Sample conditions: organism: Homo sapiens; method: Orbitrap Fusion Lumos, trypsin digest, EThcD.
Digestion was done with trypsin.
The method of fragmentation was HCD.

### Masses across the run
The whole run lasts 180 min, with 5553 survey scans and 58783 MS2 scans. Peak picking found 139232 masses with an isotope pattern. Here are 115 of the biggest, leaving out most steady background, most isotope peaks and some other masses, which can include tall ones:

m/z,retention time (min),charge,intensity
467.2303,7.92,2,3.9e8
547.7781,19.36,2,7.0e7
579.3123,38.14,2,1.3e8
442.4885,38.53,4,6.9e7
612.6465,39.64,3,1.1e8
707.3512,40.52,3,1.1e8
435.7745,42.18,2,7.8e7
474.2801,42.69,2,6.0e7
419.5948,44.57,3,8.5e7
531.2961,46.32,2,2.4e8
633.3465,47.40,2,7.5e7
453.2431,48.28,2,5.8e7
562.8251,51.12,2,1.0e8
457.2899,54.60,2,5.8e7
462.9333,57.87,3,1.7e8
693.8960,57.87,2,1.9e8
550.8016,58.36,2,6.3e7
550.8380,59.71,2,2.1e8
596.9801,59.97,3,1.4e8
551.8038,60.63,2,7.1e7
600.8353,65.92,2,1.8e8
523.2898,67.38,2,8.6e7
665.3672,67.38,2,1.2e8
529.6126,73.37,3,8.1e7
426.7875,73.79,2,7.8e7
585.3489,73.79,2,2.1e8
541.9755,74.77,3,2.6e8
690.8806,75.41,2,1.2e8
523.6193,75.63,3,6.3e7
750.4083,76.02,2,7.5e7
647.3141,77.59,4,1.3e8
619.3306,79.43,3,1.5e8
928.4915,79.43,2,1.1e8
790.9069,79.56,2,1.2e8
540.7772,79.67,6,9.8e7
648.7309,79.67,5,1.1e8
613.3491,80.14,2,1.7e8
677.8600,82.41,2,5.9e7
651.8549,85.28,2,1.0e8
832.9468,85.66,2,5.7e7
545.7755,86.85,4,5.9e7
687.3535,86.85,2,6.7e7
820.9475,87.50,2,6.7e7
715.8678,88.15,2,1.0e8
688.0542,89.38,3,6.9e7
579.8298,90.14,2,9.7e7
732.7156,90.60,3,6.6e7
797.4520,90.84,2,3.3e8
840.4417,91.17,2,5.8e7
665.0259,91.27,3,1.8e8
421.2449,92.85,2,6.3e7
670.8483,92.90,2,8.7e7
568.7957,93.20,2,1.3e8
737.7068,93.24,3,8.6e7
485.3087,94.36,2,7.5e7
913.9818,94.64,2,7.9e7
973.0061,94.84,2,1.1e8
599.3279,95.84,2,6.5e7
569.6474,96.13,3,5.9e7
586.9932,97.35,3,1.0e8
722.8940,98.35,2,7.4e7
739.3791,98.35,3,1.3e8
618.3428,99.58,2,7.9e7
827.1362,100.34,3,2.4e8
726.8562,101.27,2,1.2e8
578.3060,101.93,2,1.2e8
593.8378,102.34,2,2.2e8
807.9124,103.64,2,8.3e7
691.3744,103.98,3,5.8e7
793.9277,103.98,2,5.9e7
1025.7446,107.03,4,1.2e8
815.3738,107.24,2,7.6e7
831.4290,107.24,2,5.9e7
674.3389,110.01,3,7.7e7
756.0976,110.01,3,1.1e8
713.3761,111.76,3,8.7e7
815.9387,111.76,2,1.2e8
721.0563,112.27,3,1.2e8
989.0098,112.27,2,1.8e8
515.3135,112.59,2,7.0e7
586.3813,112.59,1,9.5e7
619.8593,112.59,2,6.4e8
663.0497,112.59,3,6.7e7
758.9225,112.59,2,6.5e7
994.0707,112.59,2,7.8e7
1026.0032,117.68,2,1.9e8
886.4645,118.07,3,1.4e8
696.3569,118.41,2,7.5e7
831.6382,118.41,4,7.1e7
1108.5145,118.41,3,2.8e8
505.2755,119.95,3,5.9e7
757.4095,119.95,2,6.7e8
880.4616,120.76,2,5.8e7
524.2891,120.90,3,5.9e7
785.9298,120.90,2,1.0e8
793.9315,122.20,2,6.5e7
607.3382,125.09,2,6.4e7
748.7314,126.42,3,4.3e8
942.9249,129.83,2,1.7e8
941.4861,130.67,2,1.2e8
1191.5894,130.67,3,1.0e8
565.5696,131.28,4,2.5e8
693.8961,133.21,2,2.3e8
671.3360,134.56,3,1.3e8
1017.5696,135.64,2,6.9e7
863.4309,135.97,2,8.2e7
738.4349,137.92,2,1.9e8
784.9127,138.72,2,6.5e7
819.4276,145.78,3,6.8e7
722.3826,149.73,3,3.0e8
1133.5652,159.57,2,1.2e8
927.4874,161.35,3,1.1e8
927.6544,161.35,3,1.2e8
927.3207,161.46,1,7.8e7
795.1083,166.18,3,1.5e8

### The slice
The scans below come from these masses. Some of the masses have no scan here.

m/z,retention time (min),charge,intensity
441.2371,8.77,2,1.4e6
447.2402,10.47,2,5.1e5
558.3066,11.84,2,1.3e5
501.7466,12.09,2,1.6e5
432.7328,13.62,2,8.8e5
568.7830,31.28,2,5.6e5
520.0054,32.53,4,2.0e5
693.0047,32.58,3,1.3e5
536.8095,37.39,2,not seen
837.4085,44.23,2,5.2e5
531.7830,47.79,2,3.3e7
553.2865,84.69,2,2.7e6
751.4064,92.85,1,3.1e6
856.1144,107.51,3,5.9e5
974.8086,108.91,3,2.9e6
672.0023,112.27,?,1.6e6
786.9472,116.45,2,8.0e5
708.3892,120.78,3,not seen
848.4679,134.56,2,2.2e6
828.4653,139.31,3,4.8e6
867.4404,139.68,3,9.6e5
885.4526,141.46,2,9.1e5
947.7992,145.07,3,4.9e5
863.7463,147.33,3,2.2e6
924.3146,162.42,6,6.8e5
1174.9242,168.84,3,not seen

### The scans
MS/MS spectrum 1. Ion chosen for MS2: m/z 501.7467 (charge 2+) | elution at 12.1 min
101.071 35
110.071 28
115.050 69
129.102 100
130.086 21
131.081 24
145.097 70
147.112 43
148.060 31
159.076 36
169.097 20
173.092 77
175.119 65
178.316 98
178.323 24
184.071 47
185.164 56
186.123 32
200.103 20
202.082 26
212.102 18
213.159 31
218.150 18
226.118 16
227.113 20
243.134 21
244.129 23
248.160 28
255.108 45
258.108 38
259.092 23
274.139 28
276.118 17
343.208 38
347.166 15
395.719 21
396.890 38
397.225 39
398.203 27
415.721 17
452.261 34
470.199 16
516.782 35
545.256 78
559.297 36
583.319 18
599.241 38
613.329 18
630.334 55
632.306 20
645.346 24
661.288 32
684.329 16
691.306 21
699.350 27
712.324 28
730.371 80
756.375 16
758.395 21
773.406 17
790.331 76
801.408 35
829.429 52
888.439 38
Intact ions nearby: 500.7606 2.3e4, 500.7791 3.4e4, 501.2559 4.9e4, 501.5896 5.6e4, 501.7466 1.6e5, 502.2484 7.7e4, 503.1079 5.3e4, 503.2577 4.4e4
Identified fragments: 148.060 = y1, 276.118 = y2, 545.256 = y5, 730.371 = y7, 801.408 = y8, 888.439 = y9, 115.050 = b1, 202.082 = b2, 258.108 = y2-H2O, 259.092 = y2-NH3, 184.071 = b2-H2O, 255.108 = b3-H2O, 398.203 = int(PATQ), 101.071 = imm. Q
Candidates: {"[+43.0058]-ASAGKPATQE": "90%"}

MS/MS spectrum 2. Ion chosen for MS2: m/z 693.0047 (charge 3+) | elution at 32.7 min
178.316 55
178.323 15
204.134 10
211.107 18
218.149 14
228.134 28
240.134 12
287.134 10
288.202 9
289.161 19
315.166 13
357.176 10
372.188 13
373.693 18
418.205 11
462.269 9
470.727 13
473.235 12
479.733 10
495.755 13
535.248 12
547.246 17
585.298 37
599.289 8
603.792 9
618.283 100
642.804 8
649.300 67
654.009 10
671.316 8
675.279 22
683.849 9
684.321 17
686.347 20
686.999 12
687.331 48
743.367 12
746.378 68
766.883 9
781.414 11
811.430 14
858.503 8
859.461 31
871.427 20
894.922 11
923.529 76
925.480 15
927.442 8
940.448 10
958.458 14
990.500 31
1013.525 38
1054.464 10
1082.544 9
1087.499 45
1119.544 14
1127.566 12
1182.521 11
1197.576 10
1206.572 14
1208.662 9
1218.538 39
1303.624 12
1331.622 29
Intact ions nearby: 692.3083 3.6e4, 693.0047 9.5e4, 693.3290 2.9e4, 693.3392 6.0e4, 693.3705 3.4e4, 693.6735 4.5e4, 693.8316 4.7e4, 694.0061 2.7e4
Identified fragments: 289.161 = y2, 418.205 = y3, 547.246 = y4, 618.283 = y5, 746.378 = y6, 373.693 = y6++, 859.461 = y7, 990.500 = y8, 495.755 = y8++, 1119.544 = y9, 1206.572 = y10, 603.792 = y10++, 585.298 = b5, 686.347 = b6, 743.367 = b7, 372.188 = b7++, 871.427 = b8, 958.458 = b9, 479.733 = b9++, 1087.499 = b10, 1218.538 = b11, 1331.622 = b12, 894.922 = b16++, 940.448 = b9-H2O, 470.727 = b9-H2O++, 535.248 = b10-H2O++, 1303.624 = a12, 686.999 = p-H2O+++, 687.331 = p-NH3+++, 287.134 = int(TGQ)
Candidates: {"REEAVTGQSEMLKAEENR": "99%"}

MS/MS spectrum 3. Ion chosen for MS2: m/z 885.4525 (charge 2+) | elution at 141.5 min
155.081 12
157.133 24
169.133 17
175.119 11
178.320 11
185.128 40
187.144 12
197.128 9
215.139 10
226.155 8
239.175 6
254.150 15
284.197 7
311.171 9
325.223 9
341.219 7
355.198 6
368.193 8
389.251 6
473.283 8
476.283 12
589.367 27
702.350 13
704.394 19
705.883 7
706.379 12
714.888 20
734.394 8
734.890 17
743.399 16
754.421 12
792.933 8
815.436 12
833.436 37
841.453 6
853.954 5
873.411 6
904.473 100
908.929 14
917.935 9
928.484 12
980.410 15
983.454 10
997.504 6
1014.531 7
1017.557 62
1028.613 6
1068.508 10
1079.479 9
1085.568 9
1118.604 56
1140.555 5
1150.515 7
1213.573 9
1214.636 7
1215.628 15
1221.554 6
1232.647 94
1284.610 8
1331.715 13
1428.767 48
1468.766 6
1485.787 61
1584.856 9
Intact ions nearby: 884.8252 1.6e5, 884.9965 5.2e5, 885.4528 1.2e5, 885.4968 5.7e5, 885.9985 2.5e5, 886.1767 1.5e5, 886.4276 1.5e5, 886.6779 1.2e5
Identified fragments: 997.504 = y8, 1213.573 = y10, 1284.610 = y11, 215.139 = b2, 197.128 = b2-H2O, 355.198 = b4-H2O, 187.144 = a2
Candidates: {"TLASLATDYLYTHTSL": "90%"}
Likely co-fragmented peptide: ALVGPVNTLAEDLSTLR (2+, m/z 884.99): 175.119 = y1, 185.128 = b2, 284.197 = b3, 341.219 = b4, 389.251 = y3, 476.283 = y4, 589.367 = y5, 704.394 = y6, 833.436 = y7, 904.473 = y8, 1017.557 = y9, 1118.604 = y10, 1232.647 = y11, 1331.715 = y12, 1428.767 = y13, 1485.787 = y14, 1584.856 = y15

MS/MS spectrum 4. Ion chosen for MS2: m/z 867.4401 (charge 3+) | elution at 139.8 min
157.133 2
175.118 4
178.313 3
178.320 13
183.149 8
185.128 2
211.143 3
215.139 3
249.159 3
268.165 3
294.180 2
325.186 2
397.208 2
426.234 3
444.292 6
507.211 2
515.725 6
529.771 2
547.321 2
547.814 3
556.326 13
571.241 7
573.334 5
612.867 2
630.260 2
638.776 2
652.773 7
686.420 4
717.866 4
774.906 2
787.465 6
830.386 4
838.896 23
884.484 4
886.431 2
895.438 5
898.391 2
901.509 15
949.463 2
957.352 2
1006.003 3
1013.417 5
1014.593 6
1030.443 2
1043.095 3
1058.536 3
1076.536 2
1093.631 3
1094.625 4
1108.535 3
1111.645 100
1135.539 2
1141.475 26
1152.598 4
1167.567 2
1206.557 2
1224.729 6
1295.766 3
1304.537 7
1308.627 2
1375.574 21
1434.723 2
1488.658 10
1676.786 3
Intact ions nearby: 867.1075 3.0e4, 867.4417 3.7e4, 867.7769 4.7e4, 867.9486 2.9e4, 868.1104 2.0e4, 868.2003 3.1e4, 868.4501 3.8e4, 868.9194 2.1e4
Identified fragments: 175.118 = y1, 444.292 = y4, 573.334 = y5, 686.420 = y6, 787.465 = y7, 901.509 = y8, 1014.593 = y9, 1111.645 = y10, 556.326 = y10++, 1224.729 = y11, 612.867 = y11++, 1295.766 = y12, 185.128 = b2, 898.391 = b8, 1013.417 = b9, 507.211 = b9++, 1141.475 = b10, 571.241 = b10++, 1304.537 = b11, 652.773 = b11++, 1375.574 = b12, 1488.658 = b13, 884.484 = y8-NH3, 1093.631 = y10-H2O, 1094.625 = y10-NH3, 547.321 = y10-H2O++, 547.814 = y10-NH3++, 157.133 = a2, 183.149 = int(IP-CO), 211.143 = int(IP), 215.139 = int(TI), 325.186 = int(PLN), 426.234 = int(PLNT)
Candidates: {"ALMVHC[+57.0215]ADDQYAIPLNTIEGLVR as its M+1 isotope": "99%"}

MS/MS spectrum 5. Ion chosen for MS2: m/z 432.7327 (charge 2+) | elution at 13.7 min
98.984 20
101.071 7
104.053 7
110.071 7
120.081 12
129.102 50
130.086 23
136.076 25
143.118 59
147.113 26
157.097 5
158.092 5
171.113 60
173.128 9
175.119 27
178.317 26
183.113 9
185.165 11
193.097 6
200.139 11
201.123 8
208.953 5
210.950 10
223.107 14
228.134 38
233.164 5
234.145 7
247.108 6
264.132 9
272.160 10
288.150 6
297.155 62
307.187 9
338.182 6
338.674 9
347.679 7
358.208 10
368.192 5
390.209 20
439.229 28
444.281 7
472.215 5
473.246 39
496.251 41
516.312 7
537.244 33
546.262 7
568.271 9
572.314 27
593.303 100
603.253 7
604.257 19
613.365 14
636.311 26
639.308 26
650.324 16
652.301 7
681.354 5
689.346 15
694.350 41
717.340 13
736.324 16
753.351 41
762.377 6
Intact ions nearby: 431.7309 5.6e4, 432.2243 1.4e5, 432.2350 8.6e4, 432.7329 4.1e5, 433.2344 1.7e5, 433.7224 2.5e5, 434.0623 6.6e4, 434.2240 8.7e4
Identified fragments: 175.119 = y1, 338.182 = y2, 439.229 = y3, 496.251 = y4, 593.303 = y5, 297.155 = y5++, 694.350 = y6, 347.679 = y6++, 171.113 = b2, 272.160 = b3, 158.092 = y1-NH3, 288.150 = y5-H2O++, 338.674 = y6-H2O++, 143.118 = a2, 173.128 = int(VT-CO), 183.113 = int(VT-H2O), 201.123 = int(VT), 136.076 = imm. Y
Candidates: {"AVTPGTYR": "99%"}

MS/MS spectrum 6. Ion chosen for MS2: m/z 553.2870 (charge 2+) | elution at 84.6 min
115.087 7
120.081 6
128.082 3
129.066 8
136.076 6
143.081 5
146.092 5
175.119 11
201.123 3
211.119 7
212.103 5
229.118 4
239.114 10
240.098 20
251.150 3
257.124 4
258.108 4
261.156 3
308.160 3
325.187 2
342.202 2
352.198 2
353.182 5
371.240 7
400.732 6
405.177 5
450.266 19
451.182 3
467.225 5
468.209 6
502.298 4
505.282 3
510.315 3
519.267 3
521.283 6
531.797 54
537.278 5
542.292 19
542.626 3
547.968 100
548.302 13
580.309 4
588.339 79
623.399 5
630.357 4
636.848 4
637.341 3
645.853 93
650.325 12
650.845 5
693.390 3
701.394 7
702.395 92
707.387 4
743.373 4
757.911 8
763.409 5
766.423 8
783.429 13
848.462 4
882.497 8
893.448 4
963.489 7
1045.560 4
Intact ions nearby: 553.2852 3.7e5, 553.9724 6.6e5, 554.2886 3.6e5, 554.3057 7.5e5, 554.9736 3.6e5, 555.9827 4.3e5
Identified fragments: 261.156 = y2, 502.298 = y4, 630.357 = y5, 701.394 = y6, 848.462 = y7, 963.489 = y8, 143.081 = b1, 258.108 = b2, 405.177 = b3, 240.098 = b2-H2O, 115.087 = a1, 120.081 = imm. F
Candidates: {"[+43.0058]-VDFAQLQNK": "40%", "anything else": "60%"}

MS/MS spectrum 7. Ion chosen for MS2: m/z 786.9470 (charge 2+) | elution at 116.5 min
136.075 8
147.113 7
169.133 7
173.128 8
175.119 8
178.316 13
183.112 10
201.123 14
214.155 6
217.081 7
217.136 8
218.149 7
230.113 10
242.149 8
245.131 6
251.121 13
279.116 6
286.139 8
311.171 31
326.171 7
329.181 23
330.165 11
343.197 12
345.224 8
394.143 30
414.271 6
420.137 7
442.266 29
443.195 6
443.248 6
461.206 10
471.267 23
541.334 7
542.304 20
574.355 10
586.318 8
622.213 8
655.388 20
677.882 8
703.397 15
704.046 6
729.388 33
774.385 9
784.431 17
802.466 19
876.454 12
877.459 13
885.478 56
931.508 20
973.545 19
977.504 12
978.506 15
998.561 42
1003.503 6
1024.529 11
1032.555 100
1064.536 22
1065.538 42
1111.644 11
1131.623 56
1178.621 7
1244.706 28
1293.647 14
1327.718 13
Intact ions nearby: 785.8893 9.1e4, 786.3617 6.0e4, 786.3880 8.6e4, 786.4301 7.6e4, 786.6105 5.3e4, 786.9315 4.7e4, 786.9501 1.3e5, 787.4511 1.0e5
Identified fragments: 147.113 = y1, 574.355 = y5, 703.397 = y6, 802.466 = y7, 931.508 = y8, 1032.555 = y9, 1131.623 = y10, 1244.706 = y11, 201.123 = b2, 329.181 = b3, 442.266 = b4, 541.334 = b5, 677.882 = y12-H2O++, 183.112 = b2-H2O, 311.171 = b3-H2O, 173.128 = a2, 414.271 = a4, 330.165 = int(VTE), 343.197 = int(TQL), 443.248 = int(LVTE)
Candidates: {"VTQLVTEVESNLLK": "99%"}
Likely co-fragmented peptide: MFDISTFPTADAVR (2+, m/z 785.88): 175.119 = y1, 279.116 = b2, 345.224 = y3, 394.143 = b3, 729.388 = y7, 876.454 = y8, 977.504 = y9, 1064.536 = y10

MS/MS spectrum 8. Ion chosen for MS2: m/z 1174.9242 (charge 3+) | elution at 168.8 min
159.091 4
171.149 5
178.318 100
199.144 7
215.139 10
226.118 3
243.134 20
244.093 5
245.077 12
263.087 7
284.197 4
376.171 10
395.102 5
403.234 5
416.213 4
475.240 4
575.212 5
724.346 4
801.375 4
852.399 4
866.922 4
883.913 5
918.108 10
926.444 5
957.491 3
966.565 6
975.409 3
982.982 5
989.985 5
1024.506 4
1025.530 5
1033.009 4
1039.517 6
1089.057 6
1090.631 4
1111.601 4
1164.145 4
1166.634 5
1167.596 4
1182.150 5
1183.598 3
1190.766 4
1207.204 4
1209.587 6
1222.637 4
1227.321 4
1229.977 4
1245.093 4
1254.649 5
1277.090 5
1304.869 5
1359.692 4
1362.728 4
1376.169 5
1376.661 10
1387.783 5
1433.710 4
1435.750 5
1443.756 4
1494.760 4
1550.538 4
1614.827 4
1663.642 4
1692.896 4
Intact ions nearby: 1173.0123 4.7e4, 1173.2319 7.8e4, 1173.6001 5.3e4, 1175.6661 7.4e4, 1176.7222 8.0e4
Identified fragments: 263.087 = y2, 376.171 = y3, 475.240 = y4, 199.144 = b2, 403.234 = b4, 1435.750 = b14, 926.444 = b18++, 982.982 = b19++, 1039.517 = b20++, 1089.057 = b21++, 1376.169 = b26++, 245.077 = y2-H2O, 171.149 = a2, 1376.661 = b26++ isotope
Candidates: {"VVFGPYSGSNTVKVDGEDLLVMAENEILAVLED": "90%"}

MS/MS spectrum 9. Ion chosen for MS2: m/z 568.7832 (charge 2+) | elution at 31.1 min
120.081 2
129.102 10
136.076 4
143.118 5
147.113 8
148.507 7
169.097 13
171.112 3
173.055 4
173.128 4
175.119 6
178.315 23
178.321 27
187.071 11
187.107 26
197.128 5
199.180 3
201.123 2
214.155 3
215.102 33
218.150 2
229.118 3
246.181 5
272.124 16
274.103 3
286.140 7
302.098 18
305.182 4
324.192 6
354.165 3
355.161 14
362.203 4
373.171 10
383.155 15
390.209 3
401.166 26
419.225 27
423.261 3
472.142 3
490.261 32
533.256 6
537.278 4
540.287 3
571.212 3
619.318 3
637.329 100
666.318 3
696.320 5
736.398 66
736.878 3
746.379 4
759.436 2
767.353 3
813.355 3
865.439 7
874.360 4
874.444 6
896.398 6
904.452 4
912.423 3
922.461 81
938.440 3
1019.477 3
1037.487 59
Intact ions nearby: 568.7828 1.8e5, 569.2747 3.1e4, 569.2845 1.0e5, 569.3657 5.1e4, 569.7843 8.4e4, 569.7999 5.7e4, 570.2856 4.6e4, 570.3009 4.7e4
Identified fragments: 147.113 = y1, 218.150 = y2, 305.182 = y3, 362.203 = y4, 419.225 = y5, 490.261 = y6, 637.329 = y7, 736.398 = y8, 865.439 = y9, 922.461 = y10, 1037.487 = y11, 215.102 = b2, 272.124 = b3, 401.166 = b4, 129.102 = y1-H2O, 201.123 = y2-NH3, 619.318 = y7-H2O, 904.452 = y10-H2O, 1019.477 = y11-H2O, 383.155 = b4-H2O, 187.107 = a2, 373.171 = a4, 173.055 = int(DG), 187.071 = int(GE), 229.118 = int(EV), 286.140 = int(GEV), 302.098 = int(DGE), 120.081 = imm. F
Candidates: {"VDGEVFAGGSAK": "99%"}
Likely co-fragmented peptide: QLEAYGDDVK (2+, m/z 569.28): 246.181 = y2, 533.256 = y5, 696.320 = y6, 767.353 = y7, 896.398 = y8

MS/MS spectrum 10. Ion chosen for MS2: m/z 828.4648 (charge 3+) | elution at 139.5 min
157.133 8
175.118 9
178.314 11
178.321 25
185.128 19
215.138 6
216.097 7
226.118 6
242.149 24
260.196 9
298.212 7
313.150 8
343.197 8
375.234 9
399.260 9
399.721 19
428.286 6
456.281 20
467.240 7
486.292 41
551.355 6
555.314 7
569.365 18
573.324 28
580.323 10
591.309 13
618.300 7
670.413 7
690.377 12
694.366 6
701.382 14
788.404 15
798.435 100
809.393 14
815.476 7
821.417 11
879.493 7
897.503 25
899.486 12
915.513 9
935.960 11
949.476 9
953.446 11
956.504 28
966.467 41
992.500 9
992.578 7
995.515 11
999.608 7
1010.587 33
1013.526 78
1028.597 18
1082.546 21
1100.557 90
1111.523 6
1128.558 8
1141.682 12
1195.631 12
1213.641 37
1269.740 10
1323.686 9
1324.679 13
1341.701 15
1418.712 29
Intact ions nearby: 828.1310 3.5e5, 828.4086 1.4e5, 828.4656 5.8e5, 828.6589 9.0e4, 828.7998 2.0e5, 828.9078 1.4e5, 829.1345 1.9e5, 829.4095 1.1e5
Identified fragments: 260.196 = y2, 486.292 = y4, 573.324 = y5, 701.382 = y6, 798.435 = y7, 399.721 = y7++, 899.486 = y8, 956.504 = y9, 1013.526 = y10, 1100.557 = y11, 1213.641 = y12, 1341.701 = y13, 185.128 = b2, 298.212 = b3, 399.260 = b4, 456.281 = b5, 569.365 = b6, 670.413 = b7, 915.513 = b10, 1028.597 = b11, 1141.682 = b12, 1269.740 = b13, 555.314 = y5-H2O, 995.515 = y10-H2O, 1082.546 = y11-H2O, 1195.631 = y12-H2O, 1323.686 = y13-H2O, 1324.679 = y13-NH3, 551.355 = b6-H2O, 897.503 = b10-H2O, 1010.587 = b11-H2O, 157.133 = a2, 428.286 = a5, 215.138 = int(LT), 216.097 = int(QS), 226.118 = int(PQ), 242.149 = int(IQ), 313.150 = int(PQS), 343.197 = int(ALTG)
Candidates: {"LALTGITGTSIIQLSGGTPQSPELK as its M+1 isotope": "99%"}

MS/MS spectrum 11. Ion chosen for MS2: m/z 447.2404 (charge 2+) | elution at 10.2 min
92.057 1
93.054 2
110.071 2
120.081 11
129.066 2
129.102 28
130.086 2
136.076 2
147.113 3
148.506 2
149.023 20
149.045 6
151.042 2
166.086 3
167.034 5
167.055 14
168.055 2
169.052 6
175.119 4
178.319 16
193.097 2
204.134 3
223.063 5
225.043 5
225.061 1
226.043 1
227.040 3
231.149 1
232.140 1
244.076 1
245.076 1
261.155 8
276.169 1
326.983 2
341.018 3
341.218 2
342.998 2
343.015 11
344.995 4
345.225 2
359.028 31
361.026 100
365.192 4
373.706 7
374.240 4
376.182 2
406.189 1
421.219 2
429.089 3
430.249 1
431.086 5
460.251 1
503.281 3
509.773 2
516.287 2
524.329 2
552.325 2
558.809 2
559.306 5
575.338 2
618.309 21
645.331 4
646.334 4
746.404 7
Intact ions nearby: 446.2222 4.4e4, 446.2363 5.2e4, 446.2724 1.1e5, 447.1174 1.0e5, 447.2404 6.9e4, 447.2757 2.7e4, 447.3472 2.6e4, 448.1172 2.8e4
Identified fragments: 147.113 = y1, 204.134 = y2, 261.155 = y3, 374.240 = y4, 503.281 = y5, 618.309 = y6, 746.404 = y7, 373.706 = y7++, 276.169 = b2, 129.102 = y1-H2O, 130.086 = y1-NH3, 365.192 = y7-NH3++, 120.081 = imm. F
Candidates: {"FKDELGGK": "99%"}

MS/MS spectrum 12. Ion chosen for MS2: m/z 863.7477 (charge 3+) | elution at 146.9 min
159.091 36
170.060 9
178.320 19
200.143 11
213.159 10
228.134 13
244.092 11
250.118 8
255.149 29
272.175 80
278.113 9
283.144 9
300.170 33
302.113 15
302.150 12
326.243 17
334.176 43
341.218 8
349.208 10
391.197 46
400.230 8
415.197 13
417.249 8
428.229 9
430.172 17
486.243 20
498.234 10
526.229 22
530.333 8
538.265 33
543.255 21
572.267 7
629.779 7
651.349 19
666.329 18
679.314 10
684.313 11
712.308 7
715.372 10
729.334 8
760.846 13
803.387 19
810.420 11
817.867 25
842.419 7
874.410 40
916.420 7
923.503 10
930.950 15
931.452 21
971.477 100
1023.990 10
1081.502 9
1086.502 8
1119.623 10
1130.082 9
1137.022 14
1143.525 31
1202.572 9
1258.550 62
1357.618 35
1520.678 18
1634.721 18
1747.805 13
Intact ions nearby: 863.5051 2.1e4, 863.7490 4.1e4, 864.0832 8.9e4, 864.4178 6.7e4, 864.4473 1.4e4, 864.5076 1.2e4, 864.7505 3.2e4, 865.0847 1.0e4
Identified fragments: 349.208 = y3, 666.329 = y6, 803.387 = y7, 971.477 = y9, 486.243 = y9++, 1086.502 = y10, 1143.525 = y11, 572.267 = y11++, 1258.550 = y12, 629.779 = y12++, 1357.618 = y13, 679.314 = y13++, 1520.678 = y14, 760.846 = y14++, 1634.721 = y15, 817.867 = y15++, 1747.805 = y16, 930.950 = y17++, 1023.990 = y18++, 1081.502 = y19++, 300.170 = b2, 428.229 = b3, 543.255 = b4, 729.334 = b5, 842.419 = b6, 1137.022 = y20-NH3++, 526.229 = b4-NH3, 712.308 = b5-NH3, 272.175 = a2, 400.230 = a3, 228.134 = int(LN), 244.092 = int(QD), 250.118 = int(NY-CO), 278.113 = int(NY), 302.113 = int(DW), 341.218 = int(ILN), 391.197 = int(LNY), 415.197 = int(DWI), 430.172 = int(QDW), 159.091 = imm. W, 931.452 = y17++ isotope
Candidates: {"WLQDWILNYVDGDPAHSTETTK": "99%"}

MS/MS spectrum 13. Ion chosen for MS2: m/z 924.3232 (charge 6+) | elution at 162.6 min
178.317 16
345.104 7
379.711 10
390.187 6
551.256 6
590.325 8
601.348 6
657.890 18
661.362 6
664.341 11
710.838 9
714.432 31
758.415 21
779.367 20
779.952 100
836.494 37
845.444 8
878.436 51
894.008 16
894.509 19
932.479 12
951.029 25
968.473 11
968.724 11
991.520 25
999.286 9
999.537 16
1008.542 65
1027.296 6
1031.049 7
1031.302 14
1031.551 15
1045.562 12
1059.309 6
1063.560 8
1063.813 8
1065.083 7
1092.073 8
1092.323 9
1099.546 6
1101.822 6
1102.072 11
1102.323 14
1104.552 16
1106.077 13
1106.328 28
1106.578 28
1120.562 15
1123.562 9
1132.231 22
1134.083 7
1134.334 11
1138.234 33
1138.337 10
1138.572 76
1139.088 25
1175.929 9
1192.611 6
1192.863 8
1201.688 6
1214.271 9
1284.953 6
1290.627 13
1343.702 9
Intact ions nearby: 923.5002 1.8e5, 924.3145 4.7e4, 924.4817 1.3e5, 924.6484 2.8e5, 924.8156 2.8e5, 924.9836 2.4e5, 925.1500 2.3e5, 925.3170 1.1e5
Identified fragments: nothing assigned
Candidates: no confident match

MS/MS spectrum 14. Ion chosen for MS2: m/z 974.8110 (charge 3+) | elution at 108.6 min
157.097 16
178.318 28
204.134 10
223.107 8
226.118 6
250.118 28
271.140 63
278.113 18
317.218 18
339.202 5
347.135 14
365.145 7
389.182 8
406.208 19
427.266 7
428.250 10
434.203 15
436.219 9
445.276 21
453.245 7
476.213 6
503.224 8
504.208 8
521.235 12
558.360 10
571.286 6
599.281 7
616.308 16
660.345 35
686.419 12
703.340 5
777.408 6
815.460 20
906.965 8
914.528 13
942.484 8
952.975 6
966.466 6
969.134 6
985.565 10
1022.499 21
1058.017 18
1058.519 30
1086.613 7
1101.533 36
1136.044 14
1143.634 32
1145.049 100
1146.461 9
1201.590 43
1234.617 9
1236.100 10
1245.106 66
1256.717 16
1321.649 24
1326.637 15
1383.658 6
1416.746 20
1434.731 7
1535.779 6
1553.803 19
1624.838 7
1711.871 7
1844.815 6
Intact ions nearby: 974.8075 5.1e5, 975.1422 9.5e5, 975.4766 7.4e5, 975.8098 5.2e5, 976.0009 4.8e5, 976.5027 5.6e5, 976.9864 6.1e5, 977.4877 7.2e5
Identified fragments: 204.134 = y2, 317.218 = y3, 445.276 = y4, 558.360 = y5, 686.419 = y6, 815.460 = y7, 914.528 = y8, 985.565 = y9, 1086.613 = y10, 1143.634 = y11, 1256.717 = y12, 1416.746 = y13, 1553.803 = y14, 777.408 = y14++, 1624.838 = y15, 1711.871 = y16, 906.965 = y17++, 942.484 = y18++, 1022.499 = y19++, 1058.017 = y20++, 1101.533 = y21++, 1145.049 = y22++, 1201.590 = y23++, 1245.106 = y24++, 1326.637 = y25++, 1383.658 = y26++, 157.097 = b2, 271.140 = b3, 434.203 = b4, 521.235 = b5, 427.266 = y4-H2O, 428.250 = y4-NH3, 1136.044 = y22-H2O++, 1236.100 = y24-H2O++, 503.224 = b5-H2O, 504.208 = b5-NH3, 616.308 = b6-H2O, 703.340 = b7-H2O, 406.208 = a4, 969.134 = p-NH3+++, 250.118 = int(NY-CO), 278.113 = int(NY), 347.135 = int(NYS-H2O), 365.145 = int(NYS), 1058.519 = y20++ isotope
Candidates: {"GVNYSISSAC[+57.0215]ATSAHC[+57.0215]IGTAVEQIQLGK": "99%"}

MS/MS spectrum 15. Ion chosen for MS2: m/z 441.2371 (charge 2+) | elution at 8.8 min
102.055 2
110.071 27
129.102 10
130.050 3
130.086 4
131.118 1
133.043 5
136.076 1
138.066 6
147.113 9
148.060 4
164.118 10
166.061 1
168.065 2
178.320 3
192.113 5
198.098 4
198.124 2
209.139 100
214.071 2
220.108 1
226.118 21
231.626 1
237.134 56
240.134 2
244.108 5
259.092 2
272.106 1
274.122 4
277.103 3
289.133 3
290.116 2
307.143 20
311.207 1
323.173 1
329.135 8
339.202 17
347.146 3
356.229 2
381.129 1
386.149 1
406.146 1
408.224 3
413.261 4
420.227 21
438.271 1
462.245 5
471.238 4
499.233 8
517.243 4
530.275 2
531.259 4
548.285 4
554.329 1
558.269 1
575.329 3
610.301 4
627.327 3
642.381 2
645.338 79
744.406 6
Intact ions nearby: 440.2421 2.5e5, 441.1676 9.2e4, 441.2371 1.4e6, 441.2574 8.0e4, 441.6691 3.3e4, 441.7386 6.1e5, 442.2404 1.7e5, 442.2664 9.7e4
Identified fragments: 147.113 = y1, 307.143 = y2, 420.227 = y3, 548.285 = y4, 645.338 = y5, 323.173 = y5++, 744.406 = y6, 237.134 = b2, 462.245 = b4, 231.626 = b4++, 575.329 = b5, 129.102 = y1-H2O, 130.086 = y1-NH3, 289.133 = y2-H2O, 290.116 = y2-NH3, 530.275 = y4-H2O, 531.259 = y4-NH3, 209.139 = a2, 198.124 = int(PQ-CO), 226.118 = int(PQ), 274.122 = int(LC[+57.0215]), 339.202 = int(PQL), 438.271 = int(VPQL), 499.233 = int(PQLC[+57.0215]), 110.071 = imm. H, 133.043 = imm. C(cam)
Candidates: {"HVPQLC[+57.0215]K": "99%"}

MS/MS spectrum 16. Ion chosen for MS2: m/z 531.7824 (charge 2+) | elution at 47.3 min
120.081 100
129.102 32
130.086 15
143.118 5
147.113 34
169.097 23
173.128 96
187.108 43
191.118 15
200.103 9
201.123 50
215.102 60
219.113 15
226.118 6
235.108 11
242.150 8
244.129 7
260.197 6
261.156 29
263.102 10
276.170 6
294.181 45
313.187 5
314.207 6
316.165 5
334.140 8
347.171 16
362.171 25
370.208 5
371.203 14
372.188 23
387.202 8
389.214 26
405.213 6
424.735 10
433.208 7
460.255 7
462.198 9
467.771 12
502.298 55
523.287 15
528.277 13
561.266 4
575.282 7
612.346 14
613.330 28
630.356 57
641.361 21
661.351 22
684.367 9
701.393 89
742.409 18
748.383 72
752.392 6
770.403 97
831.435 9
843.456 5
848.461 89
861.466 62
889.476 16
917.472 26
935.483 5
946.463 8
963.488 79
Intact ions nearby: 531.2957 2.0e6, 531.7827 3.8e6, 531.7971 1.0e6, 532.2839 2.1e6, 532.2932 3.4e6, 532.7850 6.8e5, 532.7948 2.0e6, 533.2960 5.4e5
Identified fragments: 147.113 = y1, 261.156 = y2, 389.214 = y3, 502.298 = y4, 630.356 = y5, 701.393 = y6, 848.461 = y7, 424.735 = y7++, 963.488 = y8, 215.102 = b2, 362.171 = b3, 433.208 = b4, 561.266 = b5, 129.102 = y1-H2O, 130.086 = y1-NH3, 244.129 = y2-NH3, 371.203 = y3-H2O, 372.188 = y3-NH3, 613.330 = y5-NH3, 684.367 = y6-NH3, 831.435 = y7-NH3, 946.463 = y8-NH3, 187.108 = a2, 405.213 = a4, 191.118 = int(FA-CO), 200.103 = int(AQ), 219.113 = int(FA), 235.108 = int(DF-CO), 242.150 = int(QL), 263.102 = int(DF), 313.187 = int(AQL), 334.140 = int(DFA), 347.171 = int(FAQ), 370.208 = int(QLQ), 460.255 = int(FAQL), 462.198 = int(DFAQ), 120.081 = imm. F
Candidates: {"VDFAQLQNK": "99%"}
Likely co-fragmented peptide: ERLELEFK (2+, m/z 532.29): 294.181 = y2, 528.277 = b4, 641.361 = b5, 770.403 = b6, 917.472 = b7

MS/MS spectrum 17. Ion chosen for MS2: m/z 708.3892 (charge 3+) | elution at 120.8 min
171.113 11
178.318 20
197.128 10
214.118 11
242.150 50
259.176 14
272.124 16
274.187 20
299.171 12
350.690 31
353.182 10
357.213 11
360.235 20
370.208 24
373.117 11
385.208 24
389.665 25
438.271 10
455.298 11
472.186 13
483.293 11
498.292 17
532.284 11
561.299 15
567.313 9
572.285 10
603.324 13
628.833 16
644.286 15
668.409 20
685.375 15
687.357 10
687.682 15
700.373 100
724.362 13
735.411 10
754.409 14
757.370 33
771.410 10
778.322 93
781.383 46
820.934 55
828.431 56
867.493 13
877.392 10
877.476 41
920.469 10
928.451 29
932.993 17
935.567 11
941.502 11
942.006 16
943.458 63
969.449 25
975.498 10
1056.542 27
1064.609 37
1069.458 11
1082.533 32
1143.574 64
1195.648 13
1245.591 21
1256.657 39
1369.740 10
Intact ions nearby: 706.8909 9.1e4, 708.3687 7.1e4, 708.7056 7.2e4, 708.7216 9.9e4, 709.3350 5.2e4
Identified fragments: 360.235 = y3, 532.284 = y5, 603.324 = y6, 700.373 = y7, 350.690 = y7++, 771.410 = y8, 828.431 = y9, 943.458 = y10, 1056.542 = y11, 1143.574 = y12, 572.285 = y12++, 1256.657 = y13, 628.833 = y13++, 1369.740 = y14, 685.375 = y14++, 820.934 = y17++, 877.476 = y18++, 941.502 = y19++, 242.150 = b3, 370.208 = b4, 483.293 = b5, 754.409 = b8, 867.493 = b9, 932.993 = y19-NH3++, 353.182 = b4-NH3, 455.298 = a5, 171.113 = int(GL), 272.124 = int(GDV), 299.171 = int(GLQ), 385.208 = int(LGDV), 942.006 = y19++ isotope
Candidates: {"AGLQLGDVILSIDGAPAGDGRK": "99%"}

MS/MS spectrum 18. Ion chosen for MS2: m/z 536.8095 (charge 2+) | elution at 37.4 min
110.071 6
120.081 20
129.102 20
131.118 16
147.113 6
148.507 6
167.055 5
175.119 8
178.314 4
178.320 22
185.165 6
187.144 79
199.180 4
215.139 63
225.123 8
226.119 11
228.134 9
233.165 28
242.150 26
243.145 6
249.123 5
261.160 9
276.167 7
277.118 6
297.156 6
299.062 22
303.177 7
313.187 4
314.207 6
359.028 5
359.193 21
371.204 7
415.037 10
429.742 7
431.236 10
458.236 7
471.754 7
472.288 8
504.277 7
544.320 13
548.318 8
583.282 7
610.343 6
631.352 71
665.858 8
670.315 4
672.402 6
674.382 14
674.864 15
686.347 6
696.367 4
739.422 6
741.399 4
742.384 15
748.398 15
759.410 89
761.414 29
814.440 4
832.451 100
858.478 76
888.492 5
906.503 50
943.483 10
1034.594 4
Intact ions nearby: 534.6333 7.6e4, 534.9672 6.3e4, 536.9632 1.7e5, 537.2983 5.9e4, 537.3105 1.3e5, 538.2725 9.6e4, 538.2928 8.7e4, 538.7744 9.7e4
Identified fragments: 175.119 = y1, 303.177 = y2, 431.236 = y3, 544.320 = y4, 631.352 = y5, 759.410 = y6, 858.478 = y7, 429.742 = y7++, 215.139 = b2, 314.207 = b3, 741.399 = y6-H2O, 742.384 = y6-NH3, 371.204 = y6-H2O++, 187.144 = a2, 228.134 = int(VQ)
Candidates: {"TLVQSLQQR": "99%"}
Likely co-fragmented peptide: LQASGLVETR (2+, m/z 537.30): 242.150 = b2, 276.167 = y2, 313.187 = b3, 504.277 = y4, 674.382 = y6, 761.414 = y7, 832.451 = y8

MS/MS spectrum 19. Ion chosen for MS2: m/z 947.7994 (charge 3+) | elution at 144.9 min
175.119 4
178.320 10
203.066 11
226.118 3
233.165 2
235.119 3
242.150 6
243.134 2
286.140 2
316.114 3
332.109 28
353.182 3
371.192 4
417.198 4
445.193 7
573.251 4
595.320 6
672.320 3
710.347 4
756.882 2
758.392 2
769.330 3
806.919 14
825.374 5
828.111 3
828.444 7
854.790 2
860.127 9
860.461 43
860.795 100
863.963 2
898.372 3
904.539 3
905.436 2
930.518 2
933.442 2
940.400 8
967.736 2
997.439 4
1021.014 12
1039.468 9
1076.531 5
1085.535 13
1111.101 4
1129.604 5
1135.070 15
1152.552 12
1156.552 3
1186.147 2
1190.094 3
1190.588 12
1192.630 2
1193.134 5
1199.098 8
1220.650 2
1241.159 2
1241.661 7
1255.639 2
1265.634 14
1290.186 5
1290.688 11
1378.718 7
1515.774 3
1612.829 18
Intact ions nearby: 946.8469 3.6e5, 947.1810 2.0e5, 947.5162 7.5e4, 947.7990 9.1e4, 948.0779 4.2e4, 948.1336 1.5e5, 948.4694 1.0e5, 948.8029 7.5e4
Identified fragments: 175.119 = y1, 595.320 = y5, 710.347 = y6, 825.374 = y7, 940.400 = y8, 1039.468 = y9, 1152.552 = y10, 1265.634 = y11, 1378.718 = y12, 1515.774 = y13, 758.392 = y13++, 1612.829 = y14, 806.919 = y14++, 1021.014 = y18++, 1085.535 = y19++, 1135.070 = y20++, 1199.098 = y21++, 1255.639 = y22++, 203.066 = b2, 332.109 = b3, 445.193 = b4, 573.251 = b5, 672.320 = b6, 1076.531 = y19-H2O++, 1190.094 = y21-H2O++, 1190.588 = y21-NH3++, 417.198 = a4, 235.119 = int(PH), 242.150 = int(IQ), 243.134 = int(EI), 286.140 = int(VEG), 316.114 = int(EGE), 353.182 = int(EIQ-H2O), 371.192 = int(EIQ)
Candidates: {"SDEIQVEGEELPHLLLVDDDATFTR": "99%"}

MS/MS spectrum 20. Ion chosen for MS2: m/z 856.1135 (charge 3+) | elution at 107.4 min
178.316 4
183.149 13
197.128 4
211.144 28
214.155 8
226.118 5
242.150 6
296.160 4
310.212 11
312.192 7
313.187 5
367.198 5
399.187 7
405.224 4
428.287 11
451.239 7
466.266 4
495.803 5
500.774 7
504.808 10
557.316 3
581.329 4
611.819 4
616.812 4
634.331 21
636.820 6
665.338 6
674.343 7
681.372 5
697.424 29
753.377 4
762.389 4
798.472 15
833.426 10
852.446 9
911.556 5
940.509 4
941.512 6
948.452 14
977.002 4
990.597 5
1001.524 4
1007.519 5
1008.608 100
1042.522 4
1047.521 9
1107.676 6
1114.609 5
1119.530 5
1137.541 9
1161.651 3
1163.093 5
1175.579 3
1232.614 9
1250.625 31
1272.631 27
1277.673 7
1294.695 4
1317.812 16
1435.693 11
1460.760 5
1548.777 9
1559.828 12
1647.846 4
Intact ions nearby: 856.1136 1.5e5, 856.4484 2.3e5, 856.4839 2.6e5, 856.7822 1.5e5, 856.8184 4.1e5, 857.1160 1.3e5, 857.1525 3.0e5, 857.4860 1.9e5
Identified fragments: 634.331 = y6, 762.389 = y7, 833.426 = y8, 948.452 = y9, 1047.521 = y10, 1175.579 = y11, 1272.631 = y12, 636.820 = y12++, 1435.693 = y13, 1548.777 = y14, 1647.846 = y15, 977.002 = y18++, 1042.522 = y19++, 1163.093 = y22++, 242.150 = b2, 313.187 = b3, 1294.695 = b12, 296.160 = b3-NH3, 367.198 = b4-NH3, 466.266 = b5-NH3, 451.239 = b9-H2O++, 1001.524 = b10-NH3, 500.774 = b10-H2O++, 1114.609 = b11-NH3, 557.316 = b11-H2O++, 1277.673 = b12-NH3, 214.155 = a2, 226.118 = int(PAG), 405.224 = int(PAHV), 681.372 = int(PAHVIY)
Candidates: {"QLAAVMPAHVIYPQVDAQPAGFSR": "99%"}

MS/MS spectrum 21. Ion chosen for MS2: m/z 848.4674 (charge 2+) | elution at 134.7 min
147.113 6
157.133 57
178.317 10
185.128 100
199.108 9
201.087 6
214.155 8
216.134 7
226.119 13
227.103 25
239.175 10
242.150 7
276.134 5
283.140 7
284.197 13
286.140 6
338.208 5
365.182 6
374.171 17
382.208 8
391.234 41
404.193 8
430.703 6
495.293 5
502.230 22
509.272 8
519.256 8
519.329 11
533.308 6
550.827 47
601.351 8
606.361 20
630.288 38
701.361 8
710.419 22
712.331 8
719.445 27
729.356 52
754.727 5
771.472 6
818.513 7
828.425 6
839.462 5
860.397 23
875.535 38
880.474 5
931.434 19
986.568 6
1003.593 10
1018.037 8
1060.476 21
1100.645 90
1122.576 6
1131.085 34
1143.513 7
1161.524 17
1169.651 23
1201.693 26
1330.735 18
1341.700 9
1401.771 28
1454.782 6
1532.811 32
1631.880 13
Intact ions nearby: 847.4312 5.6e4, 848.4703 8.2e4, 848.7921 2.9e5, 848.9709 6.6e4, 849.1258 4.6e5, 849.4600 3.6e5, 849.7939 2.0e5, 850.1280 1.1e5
Identified fragments: 147.113 = y1, 771.472 = y7, 1169.651 = y11, 1341.700 = y13, 1454.782 = y14, 242.150 = b2, 338.208 = b3-NH3, 509.272 = b5-H2O, 214.155 = a2, 839.462 = p-H2O++
Candidates: {"QLLGDPDSVVQGLLNK": "90%"}
Likely co-fragmented peptide: ALVPEFQQVMAETPQGVLSKPFK (3+, m/z 848.79): 185.128 = b2, 284.197 = b3, 391.234 = y3, 519.329 = y4, 606.361 = y5, 719.445 = y6, 818.513 = y7, 875.535 = y8, 1003.593 = y9, 1100.645 = y10, 1201.693 = y11, 1330.735 = y12, 1401.771 = y13, 1532.811 = y14, 1631.880 = y15

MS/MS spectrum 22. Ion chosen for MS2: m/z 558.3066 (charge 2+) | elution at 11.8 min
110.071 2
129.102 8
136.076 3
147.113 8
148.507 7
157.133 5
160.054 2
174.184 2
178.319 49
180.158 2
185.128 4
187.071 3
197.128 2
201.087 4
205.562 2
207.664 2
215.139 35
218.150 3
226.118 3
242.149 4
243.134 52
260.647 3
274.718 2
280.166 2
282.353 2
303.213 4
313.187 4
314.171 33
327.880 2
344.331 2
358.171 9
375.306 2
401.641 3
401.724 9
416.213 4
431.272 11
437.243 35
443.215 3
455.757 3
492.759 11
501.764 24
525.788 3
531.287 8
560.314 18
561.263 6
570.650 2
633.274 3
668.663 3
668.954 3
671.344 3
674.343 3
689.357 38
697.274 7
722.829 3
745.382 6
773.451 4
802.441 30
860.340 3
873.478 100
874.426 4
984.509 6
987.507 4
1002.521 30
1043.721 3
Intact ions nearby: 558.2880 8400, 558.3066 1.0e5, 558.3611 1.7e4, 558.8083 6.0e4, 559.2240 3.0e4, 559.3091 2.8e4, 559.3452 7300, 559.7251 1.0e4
Identified fragments: 147.113 = y1, 303.213 = y2, 431.272 = y3, 560.314 = y4, 689.357 = y5, 802.441 = y6, 401.724 = y6++, 873.478 = y7, 437.243 = y7++, 1002.521 = y8, 501.764 = y8++, 243.134 = b2, 314.171 = b3, 129.102 = y1-H2O, 671.344 = y5-H2O, 984.509 = y8-H2O, 492.759 = y8-H2O++, 215.139 = a2, 157.133 = int(AL-CO), 185.128 = int(AL), 201.087 = int(EA), 443.215 = int(EALE)
Candidates: {"IEALEEQRK": "99%"}

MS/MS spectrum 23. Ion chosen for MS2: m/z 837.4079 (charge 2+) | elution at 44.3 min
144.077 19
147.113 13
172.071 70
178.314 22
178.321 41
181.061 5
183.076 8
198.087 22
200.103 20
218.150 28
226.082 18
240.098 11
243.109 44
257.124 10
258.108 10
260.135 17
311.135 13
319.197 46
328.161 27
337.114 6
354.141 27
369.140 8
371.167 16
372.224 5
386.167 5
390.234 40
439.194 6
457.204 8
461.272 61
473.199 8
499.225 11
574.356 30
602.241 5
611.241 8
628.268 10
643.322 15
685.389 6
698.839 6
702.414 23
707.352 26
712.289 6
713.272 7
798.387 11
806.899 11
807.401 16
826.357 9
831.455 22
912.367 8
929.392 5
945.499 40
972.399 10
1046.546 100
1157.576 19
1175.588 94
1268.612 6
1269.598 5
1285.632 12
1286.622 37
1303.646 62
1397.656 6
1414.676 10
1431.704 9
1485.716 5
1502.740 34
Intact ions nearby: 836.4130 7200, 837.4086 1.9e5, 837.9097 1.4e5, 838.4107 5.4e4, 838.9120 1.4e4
Identified fragments: 147.113 = y1, 218.150 = y2, 319.197 = y3, 390.234 = y4, 461.272 = y5, 574.356 = y6, 702.414 = y7, 831.455 = y8, 945.499 = y9, 1046.546 = y10, 1175.588 = y11, 1303.646 = y12, 1431.704 = y13, 1502.740 = y14, 172.071 = b1, 243.109 = b2, 371.167 = b3, 499.225 = b4, 628.268 = b5, 972.399 = b8, 372.224 = y4-H2O, 685.389 = y7-NH3, 1157.576 = y11-H2O, 1285.632 = y12-H2O, 1286.622 = y12-NH3, 643.322 = y12-H2O++, 1414.676 = y13-NH3, 707.352 = y13-H2O++, 1485.716 = y14-NH3, 226.082 = b2-NH3, 354.141 = b3-NH3, 611.241 = b5-NH3, 712.289 = b6-NH3, 144.077 = a1, 200.103 = int(AQ), 240.098 = int(QE-H2O), 257.124 = int(QQ), 258.108 = int(QE), 328.161 = int(AQQ), 386.167 = int(QQE), 457.204 = int(AQQE), 473.199 = int(QETN)
Candidates: {"[+43.0058]-QAQQETNEQIAATAK": "85%", "anything else": "15%"}

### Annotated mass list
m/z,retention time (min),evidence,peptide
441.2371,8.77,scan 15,HVPQLC[+57.0215]K
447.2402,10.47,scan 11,FKDELGGK
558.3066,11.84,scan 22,IEALEEQRK
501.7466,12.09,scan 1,[+43.0058]-ASAGKPATQE
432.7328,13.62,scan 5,AVTPGTYR
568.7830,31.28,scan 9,VDGEVFAGGSAK
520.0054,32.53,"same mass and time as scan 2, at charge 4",REEAVTGQSEMLKAEENR
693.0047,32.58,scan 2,REEAVTGQSEMLKAEENR
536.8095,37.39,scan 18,TLVQSLQQR
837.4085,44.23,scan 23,[+43.0058]-QAQQETNEQIAATAK
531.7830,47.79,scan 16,VDFAQLQNK
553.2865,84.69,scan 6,[+43.0058]-VDFAQLQNK (only a guess)
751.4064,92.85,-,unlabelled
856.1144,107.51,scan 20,QLAAVMPAHVIYPQVDAQPAGFSR
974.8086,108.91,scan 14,GVNYSISSAC[+57.0215]ATSAHC[+57.0215]IGTAVEQIQLGK
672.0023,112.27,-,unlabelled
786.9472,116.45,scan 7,VTQLVTEVESNLLK
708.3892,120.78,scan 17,AGLQLGDVILSIDGAPAGDGRK
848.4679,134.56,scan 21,QLLGDPDSVVQGLLNK
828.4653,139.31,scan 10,LALTGITGTSIIQLSGGTPQSPELK as its M+1 isotope
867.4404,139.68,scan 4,ALMVHC[+57.0215]ADDQYAIPLNTIEGLVR as its M+1 isotope
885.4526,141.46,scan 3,TLASLATDYLYTHTSL
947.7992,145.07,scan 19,SDEIQVEGEELPHLLLVDDDATFTR
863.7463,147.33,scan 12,WLQDWILNYVDGDPAHSTETTK
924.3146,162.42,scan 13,unlabelled
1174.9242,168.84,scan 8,VVFGPYSGSNTVKVDGEDLLVMAENEILAVLED